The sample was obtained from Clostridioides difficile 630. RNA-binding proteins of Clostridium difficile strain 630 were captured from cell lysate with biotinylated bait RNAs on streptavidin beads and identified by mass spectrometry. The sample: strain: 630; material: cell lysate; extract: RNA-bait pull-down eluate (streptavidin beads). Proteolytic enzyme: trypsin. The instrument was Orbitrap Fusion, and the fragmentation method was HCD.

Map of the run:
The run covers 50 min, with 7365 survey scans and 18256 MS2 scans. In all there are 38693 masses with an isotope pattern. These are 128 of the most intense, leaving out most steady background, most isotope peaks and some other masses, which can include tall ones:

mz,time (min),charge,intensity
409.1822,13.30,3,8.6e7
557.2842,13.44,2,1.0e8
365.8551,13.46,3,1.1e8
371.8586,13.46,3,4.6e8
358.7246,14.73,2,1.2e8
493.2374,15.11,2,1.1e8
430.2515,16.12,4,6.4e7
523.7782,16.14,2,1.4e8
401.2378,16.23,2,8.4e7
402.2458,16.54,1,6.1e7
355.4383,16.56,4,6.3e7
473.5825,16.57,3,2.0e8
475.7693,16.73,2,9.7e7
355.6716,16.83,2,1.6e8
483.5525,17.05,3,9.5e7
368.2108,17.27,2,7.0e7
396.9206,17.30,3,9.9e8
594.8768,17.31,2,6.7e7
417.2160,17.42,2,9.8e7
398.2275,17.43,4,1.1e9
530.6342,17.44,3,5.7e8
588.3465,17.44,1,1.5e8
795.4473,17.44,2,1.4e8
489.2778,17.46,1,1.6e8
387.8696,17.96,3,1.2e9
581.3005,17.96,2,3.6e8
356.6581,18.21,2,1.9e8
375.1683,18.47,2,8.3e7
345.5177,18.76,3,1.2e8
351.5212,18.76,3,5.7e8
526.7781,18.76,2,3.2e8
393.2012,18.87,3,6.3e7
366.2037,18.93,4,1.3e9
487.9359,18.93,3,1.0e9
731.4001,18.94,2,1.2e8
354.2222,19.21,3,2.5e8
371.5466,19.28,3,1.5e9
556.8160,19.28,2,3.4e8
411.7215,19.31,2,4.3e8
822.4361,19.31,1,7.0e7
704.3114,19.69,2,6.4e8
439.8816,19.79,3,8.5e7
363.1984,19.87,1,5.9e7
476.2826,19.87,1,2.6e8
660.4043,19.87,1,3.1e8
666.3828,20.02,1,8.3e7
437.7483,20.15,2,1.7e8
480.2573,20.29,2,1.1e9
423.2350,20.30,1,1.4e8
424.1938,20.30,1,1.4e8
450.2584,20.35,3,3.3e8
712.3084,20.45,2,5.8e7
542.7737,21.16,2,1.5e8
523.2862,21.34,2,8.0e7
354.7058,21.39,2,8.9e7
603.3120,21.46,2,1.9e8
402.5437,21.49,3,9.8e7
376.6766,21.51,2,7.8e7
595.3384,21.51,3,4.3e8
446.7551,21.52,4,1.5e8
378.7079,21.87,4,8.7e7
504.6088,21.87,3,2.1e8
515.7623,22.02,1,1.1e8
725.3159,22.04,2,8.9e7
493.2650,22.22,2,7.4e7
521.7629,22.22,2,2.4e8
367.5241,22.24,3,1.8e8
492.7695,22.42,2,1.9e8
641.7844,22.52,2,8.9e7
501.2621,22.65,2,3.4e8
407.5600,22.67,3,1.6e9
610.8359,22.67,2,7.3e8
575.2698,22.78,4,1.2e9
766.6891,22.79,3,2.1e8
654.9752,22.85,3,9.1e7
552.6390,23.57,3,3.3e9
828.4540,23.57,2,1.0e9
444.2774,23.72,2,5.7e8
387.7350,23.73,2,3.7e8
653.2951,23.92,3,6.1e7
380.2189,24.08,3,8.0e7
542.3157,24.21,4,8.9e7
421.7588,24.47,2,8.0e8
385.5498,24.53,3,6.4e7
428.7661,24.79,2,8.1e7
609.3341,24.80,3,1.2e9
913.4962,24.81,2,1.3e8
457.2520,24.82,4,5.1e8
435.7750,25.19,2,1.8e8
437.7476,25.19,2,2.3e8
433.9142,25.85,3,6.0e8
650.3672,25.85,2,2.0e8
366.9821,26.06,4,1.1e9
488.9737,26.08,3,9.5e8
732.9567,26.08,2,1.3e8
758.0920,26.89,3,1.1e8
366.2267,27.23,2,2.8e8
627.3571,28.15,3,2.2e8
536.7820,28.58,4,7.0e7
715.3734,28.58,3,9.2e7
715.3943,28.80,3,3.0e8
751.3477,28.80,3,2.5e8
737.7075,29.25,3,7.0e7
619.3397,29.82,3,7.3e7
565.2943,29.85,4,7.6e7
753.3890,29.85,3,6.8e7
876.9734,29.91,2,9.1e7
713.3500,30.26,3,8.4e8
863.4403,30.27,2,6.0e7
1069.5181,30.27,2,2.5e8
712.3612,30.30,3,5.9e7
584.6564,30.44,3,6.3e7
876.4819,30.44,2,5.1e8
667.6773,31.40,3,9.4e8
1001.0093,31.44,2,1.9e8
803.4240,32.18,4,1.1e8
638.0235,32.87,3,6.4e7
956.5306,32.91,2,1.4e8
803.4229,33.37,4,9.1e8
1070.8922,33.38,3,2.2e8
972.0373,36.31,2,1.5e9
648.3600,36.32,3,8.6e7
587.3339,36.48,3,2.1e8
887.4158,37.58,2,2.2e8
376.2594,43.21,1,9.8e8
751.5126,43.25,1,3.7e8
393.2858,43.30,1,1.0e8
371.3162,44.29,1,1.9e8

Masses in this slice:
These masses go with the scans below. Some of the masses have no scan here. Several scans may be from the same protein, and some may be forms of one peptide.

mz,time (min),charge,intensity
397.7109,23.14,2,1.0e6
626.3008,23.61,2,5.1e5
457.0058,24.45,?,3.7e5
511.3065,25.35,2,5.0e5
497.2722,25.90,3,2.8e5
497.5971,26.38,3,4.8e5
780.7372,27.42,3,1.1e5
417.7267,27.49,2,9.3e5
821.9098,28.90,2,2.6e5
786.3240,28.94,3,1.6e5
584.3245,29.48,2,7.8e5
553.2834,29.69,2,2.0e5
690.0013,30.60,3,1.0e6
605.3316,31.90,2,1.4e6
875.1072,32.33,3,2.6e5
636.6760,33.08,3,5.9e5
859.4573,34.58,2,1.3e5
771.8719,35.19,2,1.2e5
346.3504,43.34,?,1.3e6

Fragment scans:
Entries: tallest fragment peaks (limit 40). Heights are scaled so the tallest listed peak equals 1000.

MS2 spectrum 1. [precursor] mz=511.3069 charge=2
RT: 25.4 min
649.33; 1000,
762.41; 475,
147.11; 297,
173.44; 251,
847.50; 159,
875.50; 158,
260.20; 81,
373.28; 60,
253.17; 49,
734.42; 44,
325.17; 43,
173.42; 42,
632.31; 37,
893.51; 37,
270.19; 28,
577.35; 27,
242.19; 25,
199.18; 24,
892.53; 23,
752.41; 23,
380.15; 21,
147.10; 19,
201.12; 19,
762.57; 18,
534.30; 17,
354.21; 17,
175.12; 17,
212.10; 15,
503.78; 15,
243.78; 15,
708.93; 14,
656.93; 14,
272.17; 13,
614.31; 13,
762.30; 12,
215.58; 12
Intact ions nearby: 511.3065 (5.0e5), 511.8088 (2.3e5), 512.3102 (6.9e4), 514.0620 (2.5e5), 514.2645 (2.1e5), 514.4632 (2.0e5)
Peptide call: IRTYDLLK (99%)
Protein: Pyruvate carboxylase (pycA, Q18CA4)
Fragment ions:
147.11  y1
260.20  y2
373.28  y3
752.41  y6
270.19  b2
534.30  b4
649.33  b5
325.17  b5++
762.41  b6
875.50  b7
242.19  y2-H2O
253.17  b2-NH3
354.21  b3-NH3
632.31  b5-NH3
734.42  a6
847.50  a7
380.15  internal TYD

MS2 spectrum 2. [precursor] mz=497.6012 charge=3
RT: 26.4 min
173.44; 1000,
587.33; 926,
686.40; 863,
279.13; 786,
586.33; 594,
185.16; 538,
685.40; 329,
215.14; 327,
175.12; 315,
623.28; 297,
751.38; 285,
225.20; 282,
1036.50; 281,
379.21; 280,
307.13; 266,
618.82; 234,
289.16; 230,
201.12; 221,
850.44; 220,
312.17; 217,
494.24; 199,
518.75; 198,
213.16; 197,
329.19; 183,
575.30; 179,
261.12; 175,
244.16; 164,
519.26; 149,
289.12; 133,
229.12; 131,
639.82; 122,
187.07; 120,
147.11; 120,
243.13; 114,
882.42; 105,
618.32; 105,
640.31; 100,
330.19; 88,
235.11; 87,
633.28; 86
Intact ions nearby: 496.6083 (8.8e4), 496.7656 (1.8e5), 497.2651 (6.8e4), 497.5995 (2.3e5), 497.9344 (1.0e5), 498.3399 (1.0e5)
Peptide call: LVEIGEVKEN[Deamidated]GFR (99%)
Protein: Pyruvate carboxylase (pycA, Q18CA4)
Fragment ions:
175.12  y1
379.21  y3
494.24  y4
623.28  y5
751.38  y6
850.44  y7
1036.50  y9
518.75  y9++
575.30  y10++
639.82  y11++
213.16  b2
185.16  a2

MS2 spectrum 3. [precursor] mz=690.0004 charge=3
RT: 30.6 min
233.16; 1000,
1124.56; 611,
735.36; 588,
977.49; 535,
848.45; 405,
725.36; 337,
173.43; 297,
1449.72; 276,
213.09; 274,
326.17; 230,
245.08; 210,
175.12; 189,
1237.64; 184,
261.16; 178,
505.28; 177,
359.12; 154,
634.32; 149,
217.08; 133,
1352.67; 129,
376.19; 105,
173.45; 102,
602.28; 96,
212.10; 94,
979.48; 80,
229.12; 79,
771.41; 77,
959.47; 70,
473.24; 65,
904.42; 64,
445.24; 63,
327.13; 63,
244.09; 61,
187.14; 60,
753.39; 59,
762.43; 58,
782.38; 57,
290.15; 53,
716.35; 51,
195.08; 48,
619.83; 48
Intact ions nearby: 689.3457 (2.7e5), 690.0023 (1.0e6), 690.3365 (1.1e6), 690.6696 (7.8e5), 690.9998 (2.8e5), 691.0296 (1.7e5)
Peptide call: FIDENPDLFEITESKDR (99%)
Protein: Pyruvate carboxylase (pycA, Q18CA4)
Fragment ions:
175.12  y1
290.15  y2
505.28  y4
634.32  y5
735.36  y6
848.45  y7
977.49  y8
1124.56  y9
1237.64  y10
1352.67  y11
1449.72  y12
725.36  y12++
782.38  y13++
904.42  y15++
261.16  b2
376.19  b3
959.47  y8-H2O
716.35  y12-H2O++
233.16  a2
212.10  internal NP
213.09  internal PD
217.08  internal ES
229.12  internal ID
244.09  internal EN
245.08  internal DE
326.17  internal PDL
327.13  internal NPD
359.12  internal DEN
473.24  internal PDLF
602.28  internal PDLFE

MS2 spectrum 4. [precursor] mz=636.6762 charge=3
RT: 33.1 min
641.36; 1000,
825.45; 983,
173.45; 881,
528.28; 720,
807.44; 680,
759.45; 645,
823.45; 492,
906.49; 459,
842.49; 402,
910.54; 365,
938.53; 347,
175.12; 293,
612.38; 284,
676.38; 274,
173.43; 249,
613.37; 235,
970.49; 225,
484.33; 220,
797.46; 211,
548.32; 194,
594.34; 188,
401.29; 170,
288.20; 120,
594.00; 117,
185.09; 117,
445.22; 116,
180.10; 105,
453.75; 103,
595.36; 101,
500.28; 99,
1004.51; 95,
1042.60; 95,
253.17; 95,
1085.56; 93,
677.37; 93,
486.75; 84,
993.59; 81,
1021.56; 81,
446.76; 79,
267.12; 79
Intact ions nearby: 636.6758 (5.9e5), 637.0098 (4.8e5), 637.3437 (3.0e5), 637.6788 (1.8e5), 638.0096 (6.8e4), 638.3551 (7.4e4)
Peptide call: LREEIPSIM[Oxidation]FQM[Oxidation]LLR (99%)
Protein: Pyruvate carboxylase (pycA, Q18CA4)
Fragment ions:
175.12  y1
288.20  y2
401.29  y3
548.32  y4
676.38  y5
823.45  y6
970.49  y7
528.28  b4
641.36  b5
825.45  b7
938.53  b8
1085.56  b9
484.33  y4-CH4SO
612.38  y5-CH4SO
759.45  y6-CH4SO
906.49  y7-CH4SO
253.17  b2-NH3
807.44  b7-H2O
500.28  a4
797.46  a7
910.54  a8
185.09  internal PS
445.22  internal PSIM[Oxidation]

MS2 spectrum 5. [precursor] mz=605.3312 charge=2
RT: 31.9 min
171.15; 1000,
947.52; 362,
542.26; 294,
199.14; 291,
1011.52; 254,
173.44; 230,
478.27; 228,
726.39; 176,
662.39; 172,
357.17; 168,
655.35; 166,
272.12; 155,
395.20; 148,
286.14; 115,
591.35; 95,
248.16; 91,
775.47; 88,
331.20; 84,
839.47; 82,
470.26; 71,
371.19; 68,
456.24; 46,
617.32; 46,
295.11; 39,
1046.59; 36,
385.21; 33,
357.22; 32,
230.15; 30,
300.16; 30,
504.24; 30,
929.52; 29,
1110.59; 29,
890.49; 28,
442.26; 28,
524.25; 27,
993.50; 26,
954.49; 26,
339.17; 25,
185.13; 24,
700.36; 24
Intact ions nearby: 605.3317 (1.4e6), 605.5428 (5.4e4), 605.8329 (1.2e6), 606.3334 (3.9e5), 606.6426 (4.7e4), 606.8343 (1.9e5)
Peptide call: VVGDLAIFM[Oxidation]TK (99%)
Protein: Pyruvate carboxylase (pycA, Q18CA4)
Fragment ions:
248.16  y2
395.20  y3
542.26  y4
655.35  y5
726.39  y6
839.47  y7
954.49  y8
1011.52  y9
1110.59  y10
199.14  b2
371.19  b4
230.15  y2-H2O
331.20  y3-CH4SO
478.27  y4-CH4SO
524.25  y4-H2O
591.35  y5-CH4SO
662.39  y6-CH4SO
775.47  y7-CH4SO
947.52  y9-CH4SO
993.50  y9-H2O
1046.59  y10-CH4SO
171.15  a2
185.13  internal LA
272.12  internal VGD
286.14  internal GDL
295.11  internal FM[Oxidation]
300.16  internal DLA
357.17  internal GDLA
385.21  internal VGDL

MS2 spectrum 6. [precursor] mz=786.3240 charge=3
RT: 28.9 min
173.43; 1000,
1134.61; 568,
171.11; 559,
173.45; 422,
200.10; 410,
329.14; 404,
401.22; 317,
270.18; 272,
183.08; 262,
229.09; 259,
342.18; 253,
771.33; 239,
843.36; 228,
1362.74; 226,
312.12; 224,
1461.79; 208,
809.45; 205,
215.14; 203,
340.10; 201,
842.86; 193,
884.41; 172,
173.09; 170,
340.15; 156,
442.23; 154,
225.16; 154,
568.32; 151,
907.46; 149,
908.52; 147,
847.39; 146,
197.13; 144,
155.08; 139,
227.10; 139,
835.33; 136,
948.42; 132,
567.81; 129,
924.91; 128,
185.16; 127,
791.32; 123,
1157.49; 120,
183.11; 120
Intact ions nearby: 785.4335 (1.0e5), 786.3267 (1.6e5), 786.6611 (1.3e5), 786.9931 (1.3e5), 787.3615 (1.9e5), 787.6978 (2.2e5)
Peptide call: unidentified

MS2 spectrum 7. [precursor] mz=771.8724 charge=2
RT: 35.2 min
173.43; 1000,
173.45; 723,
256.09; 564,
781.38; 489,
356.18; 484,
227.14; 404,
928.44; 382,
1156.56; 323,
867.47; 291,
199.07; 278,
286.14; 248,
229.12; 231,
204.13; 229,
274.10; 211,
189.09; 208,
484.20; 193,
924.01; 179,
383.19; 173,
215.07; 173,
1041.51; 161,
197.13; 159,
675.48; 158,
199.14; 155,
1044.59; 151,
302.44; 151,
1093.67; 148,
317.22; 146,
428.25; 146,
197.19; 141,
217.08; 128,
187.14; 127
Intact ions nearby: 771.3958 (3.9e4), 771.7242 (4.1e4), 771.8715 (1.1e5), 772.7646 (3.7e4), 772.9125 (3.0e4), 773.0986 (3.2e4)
Peptide call: DTGIDLFGYDELGK (99%)
Protein: Pyruvate carboxylase (pycA, Q18CA4)
Fragment ions:
204.13  y2
317.22  y3
781.38  y7
928.44  y8
1041.51  y9
1156.56  y10
217.08  b2
274.10  b3
428.25  y4-H2O
199.07  b2-H2O
256.09  b3-H2O
484.20  b5-H2O
189.09  a2
229.12  internal ID
286.14  internal GID

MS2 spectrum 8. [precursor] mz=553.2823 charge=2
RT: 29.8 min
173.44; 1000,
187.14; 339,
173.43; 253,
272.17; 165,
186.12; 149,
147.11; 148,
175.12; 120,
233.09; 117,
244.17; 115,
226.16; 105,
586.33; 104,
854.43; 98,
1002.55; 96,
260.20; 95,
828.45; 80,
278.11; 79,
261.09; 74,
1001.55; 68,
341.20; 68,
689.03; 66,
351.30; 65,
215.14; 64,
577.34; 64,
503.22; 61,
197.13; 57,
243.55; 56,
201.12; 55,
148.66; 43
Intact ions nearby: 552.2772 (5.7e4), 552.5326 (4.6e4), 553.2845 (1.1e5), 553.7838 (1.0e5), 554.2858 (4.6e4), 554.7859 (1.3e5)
Peptide call: YNLEYYIK (95%)
Protein: Pyruvate carboxylase (pycA, Q18CA4)
Fragment ions:
147.11  y1
260.20  y2
586.33  y4
828.45  y6
278.11  b2
261.09  b2-NH3
503.22  b4-NH3

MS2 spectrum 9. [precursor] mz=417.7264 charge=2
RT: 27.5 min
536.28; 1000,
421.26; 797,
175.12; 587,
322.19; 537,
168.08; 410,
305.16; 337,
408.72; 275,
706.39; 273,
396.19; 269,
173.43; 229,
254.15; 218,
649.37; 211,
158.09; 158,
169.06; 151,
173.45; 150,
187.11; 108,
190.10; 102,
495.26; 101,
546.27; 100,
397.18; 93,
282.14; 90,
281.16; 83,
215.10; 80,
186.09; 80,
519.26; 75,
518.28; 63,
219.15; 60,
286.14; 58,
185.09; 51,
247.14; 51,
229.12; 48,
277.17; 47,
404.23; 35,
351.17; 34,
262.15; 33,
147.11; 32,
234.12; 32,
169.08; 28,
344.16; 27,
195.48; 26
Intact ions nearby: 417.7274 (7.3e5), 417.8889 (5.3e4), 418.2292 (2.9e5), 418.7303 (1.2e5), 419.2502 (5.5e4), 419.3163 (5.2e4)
Peptide call: QGIDVFR (99%)
Protein: Pyruvate carboxylase (pycA, Q18CA4)
Fragment ions:
175.12  y1
322.19  y2
421.26  y3
536.28  y4
649.37  y5
706.39  y6
186.09  b2
305.16  y2-NH3
404.23  y3-NH3
518.28  y4-H2O
519.26  y4-NH3
168.08  b2-H2O
169.06  b2-NH3
281.16  b3-H2O
282.14  b3-NH3
396.19  b4-H2O
495.26  b5-H2O
158.09  a2
408.72  p-H2O++
187.11  internal DV-CO
215.10  internal DV
219.15  internal VF-CO
229.12  internal ID
247.14  internal VF
286.14  internal GID

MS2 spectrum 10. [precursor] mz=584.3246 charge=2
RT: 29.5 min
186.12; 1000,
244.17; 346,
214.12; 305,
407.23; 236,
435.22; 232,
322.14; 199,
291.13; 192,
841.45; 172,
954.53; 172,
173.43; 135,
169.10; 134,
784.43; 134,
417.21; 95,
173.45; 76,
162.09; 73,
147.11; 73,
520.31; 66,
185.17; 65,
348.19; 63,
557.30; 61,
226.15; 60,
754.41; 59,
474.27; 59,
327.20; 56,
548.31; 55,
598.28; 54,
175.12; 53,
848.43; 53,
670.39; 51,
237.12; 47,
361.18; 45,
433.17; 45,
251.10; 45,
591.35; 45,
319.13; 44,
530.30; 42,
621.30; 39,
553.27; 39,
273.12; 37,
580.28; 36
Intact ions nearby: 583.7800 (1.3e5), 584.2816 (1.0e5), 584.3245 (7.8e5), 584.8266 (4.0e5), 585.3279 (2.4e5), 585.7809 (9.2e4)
Peptide call: NVISYALYPK (99%)
Protein: Pyruvate carboxylase (pycA, Q18CA4)
Fragment ions:
147.11  y1
244.17  y2
407.23  y3
520.31  y4
591.35  y5
754.41  y6
841.45  y7
954.53  y8
214.12  b2
327.20  b3
226.15  y2-H2O
186.12  a2
251.10  internal SY
322.14  internal SYA
348.19  internal YAL
435.22  internal ISYA

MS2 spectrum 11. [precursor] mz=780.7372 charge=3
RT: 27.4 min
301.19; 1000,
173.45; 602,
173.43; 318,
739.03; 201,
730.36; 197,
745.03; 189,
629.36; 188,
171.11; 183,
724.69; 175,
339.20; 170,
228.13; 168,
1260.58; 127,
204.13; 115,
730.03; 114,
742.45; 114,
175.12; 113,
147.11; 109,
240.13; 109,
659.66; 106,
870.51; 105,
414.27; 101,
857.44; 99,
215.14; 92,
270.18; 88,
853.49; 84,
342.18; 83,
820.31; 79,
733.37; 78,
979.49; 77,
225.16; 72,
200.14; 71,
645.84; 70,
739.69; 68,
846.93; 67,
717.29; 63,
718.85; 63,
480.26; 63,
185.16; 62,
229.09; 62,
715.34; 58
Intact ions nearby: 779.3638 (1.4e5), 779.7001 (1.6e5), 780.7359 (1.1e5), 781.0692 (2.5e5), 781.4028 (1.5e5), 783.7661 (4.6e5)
Peptide call: INNVEKADM[Oxidation]NDPLQIGASIPGK (90%)
Protein: Pyruvate carboxylase (pycA, Q18CA4)
Fragment ions:
147.11  y1
204.13  y2
301.19  y3
414.27  y4
629.36  y7
742.45  y8
870.51  y9
228.13  b2
342.18  b3
200.14  a2
339.20  internal PLQ

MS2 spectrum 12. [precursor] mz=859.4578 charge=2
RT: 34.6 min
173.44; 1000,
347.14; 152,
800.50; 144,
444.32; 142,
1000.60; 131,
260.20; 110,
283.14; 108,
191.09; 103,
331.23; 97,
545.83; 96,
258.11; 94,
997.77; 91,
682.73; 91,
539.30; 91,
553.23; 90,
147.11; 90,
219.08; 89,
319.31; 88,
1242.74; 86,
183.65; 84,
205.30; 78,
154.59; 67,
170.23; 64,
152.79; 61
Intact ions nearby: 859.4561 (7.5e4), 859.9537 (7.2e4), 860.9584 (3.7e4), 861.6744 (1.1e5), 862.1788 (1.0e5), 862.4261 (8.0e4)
Peptide call: M[Oxidation]AQELESLGADIIAIK (99%)
Protein: Pyruvate carboxylase (pycA, Q18CA4)
Fragment ions:
147.11  y1
260.20  y2
331.23  y3
444.32  y4
800.50  y8
1000.60  y10
1242.74  y12
219.08  b2
347.14  b3
283.14  b3-CH4SO
191.09  a2

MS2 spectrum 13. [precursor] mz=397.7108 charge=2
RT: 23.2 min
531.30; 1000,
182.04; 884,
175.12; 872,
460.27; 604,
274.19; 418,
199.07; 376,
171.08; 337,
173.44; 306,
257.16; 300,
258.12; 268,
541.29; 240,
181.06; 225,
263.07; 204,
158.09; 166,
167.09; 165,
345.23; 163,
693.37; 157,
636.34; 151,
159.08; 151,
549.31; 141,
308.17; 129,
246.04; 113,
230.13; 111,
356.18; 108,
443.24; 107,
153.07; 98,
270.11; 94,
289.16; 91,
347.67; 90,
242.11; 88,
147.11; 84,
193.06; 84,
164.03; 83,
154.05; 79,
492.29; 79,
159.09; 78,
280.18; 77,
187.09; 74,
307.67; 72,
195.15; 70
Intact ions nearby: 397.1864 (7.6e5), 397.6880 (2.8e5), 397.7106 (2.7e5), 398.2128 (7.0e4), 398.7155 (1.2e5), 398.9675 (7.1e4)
Peptide call: TGSGFGIR (99%)
Protein: Pyruvate carboxylase (pycA, Q18CA4)
Fragment ions:
175.12  y1
345.23  y3
492.29  y4
549.31  y5
636.34  y6
693.37  y7
159.08  b2
158.09  y1-NH3

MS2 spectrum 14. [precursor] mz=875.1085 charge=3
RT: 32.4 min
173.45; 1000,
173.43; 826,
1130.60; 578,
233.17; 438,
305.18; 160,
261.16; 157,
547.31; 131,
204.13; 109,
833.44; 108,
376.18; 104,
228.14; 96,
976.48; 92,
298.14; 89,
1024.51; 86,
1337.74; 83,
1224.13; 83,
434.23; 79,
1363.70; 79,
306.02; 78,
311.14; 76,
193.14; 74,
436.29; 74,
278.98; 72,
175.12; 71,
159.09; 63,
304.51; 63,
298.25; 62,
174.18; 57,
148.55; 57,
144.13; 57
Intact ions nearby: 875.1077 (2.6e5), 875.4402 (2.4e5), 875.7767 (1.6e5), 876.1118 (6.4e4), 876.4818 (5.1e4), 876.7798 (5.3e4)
Peptide call: IFDSLNWVENM[Oxidation]KPSINTALETGK (90%)
Protein: Pyruvate carboxylase (pycA, Q18CA4)
Fragment ions:
204.13  y2
305.18  y3
434.23  y4
547.31  y5
833.44  y8
1130.60  y11
1024.51  y18++
261.16  b2
376.18  b3
233.17  a2
159.09  imm(W)

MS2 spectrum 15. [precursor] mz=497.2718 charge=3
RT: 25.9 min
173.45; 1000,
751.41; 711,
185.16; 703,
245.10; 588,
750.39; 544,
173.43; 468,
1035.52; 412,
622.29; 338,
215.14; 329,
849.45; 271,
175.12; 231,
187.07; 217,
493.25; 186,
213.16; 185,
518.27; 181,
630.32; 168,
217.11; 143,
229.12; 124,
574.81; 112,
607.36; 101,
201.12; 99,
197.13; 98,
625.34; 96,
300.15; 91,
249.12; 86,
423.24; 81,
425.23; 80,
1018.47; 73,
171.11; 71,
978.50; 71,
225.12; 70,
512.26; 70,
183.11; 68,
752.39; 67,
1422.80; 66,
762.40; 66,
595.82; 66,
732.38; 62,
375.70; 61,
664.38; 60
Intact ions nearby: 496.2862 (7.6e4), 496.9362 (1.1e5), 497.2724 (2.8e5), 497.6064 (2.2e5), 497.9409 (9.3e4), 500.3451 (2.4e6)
Relative to scan 2, this peptide measures about 0.99 Da lighter. Shared peaks include scan 2's b2 and y1. Shifted by that mass: that scan's y4 to 493.25, y5 to 622.29, y6 to 750.39, y7 to 849.45, y9 to 1035.52.
Peptide call: LVEIGEVKENGFR (99%)
Protein: Pyruvate carboxylase (pycA, Q18CA4)
Fragment ions:
175.12  y1
493.25  y4
622.29  y5
750.39  y6
375.70  y6++
849.45  y7
425.23  y7++
978.50  y8
1035.52  y9
518.27  y9++
574.81  y10++
213.16  b2
732.38  y6-H2O
630.32  y11-H2O++
185.16  a2
171.11  internal IG
187.07  internal GE
201.12  internal VE-CO
229.12  internal VE
300.15  internal EIG

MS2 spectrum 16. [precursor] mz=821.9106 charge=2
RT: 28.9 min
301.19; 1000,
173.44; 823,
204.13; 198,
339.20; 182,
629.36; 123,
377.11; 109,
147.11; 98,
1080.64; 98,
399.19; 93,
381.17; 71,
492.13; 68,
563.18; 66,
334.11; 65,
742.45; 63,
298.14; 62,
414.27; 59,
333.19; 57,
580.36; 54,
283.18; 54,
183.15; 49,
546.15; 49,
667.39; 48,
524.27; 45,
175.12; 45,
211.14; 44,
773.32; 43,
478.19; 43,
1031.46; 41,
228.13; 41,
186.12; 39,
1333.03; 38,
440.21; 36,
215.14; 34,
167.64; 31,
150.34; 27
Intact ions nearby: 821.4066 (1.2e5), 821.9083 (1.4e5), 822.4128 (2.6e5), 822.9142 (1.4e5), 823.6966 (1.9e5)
Relative to scan 11, the neutral mass is about 697.38 Da lighter. The peaks in common include that scan's y1, y2, y3, y4, y7 and y8.
Peptide call: ADM[Oxidation]NDPLQIGASIPGK (99%)
Protein: Pyruvate carboxylase (pycA, Q18CA4)
Fragment ions:
147.11  y1
204.13  y2
301.19  y3
414.27  y4
629.36  y7
742.45  y8
1080.64  y11
334.11  b3
563.18  b5
773.32  b7
186.12  y2-H2O
283.18  y3-H2O
546.15  b5-NH3
183.15  internal PL-CO
211.14  internal PL
339.20  internal PLQ
377.11  internal DM[Oxidation]N
440.21  internal NDPL

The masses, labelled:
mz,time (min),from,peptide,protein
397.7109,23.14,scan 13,TGSGFGIR,pycA
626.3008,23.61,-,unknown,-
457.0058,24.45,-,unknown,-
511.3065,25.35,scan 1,IRTYDLLK,pycA
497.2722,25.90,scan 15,LVEIGEVKENGFR,pycA
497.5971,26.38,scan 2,LVEIGEVKEN[Deamidated]GFR,pycA
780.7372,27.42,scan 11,INNVEKADM[Oxidation]NDPLQIGASIPGK,pycA
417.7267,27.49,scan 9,QGIDVFR,pycA
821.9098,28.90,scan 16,ADM[Oxidation]NDPLQIGASIPGK,pycA
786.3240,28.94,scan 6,unknown,-
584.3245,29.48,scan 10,NVISYALYPK,pycA
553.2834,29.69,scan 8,YNLEYYIK,pycA
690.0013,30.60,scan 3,FIDENPDLFEITESKDR,pycA
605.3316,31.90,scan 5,VVGDLAIFM[Oxidation]TK,pycA
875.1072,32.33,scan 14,IFDSLNWVENM[Oxidation]KPSINTALETGK,pycA
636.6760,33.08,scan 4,LREEIPSIM[Oxidation]FQM[Oxidation]LLR,pycA
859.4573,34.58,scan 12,M[Oxidation]AQELESLGADIIAIK,pycA
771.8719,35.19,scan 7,DTGIDLFGYDELGK,pycA
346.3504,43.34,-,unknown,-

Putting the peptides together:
- Scans 1, 2, 3, 4, 5, 7, 8, 9, 10, 11, 12, 13, 14, 15 and 16: 14 peptides of Pyruvate carboxylase (pycA, Q18CA4). These scans cover residues 370-377, 451-467, 550-557, 598-612, 637-666, 686-709, 790-803, 878-888, 971-980, 1027-1039 and 1063-1084 of its 1143 residues.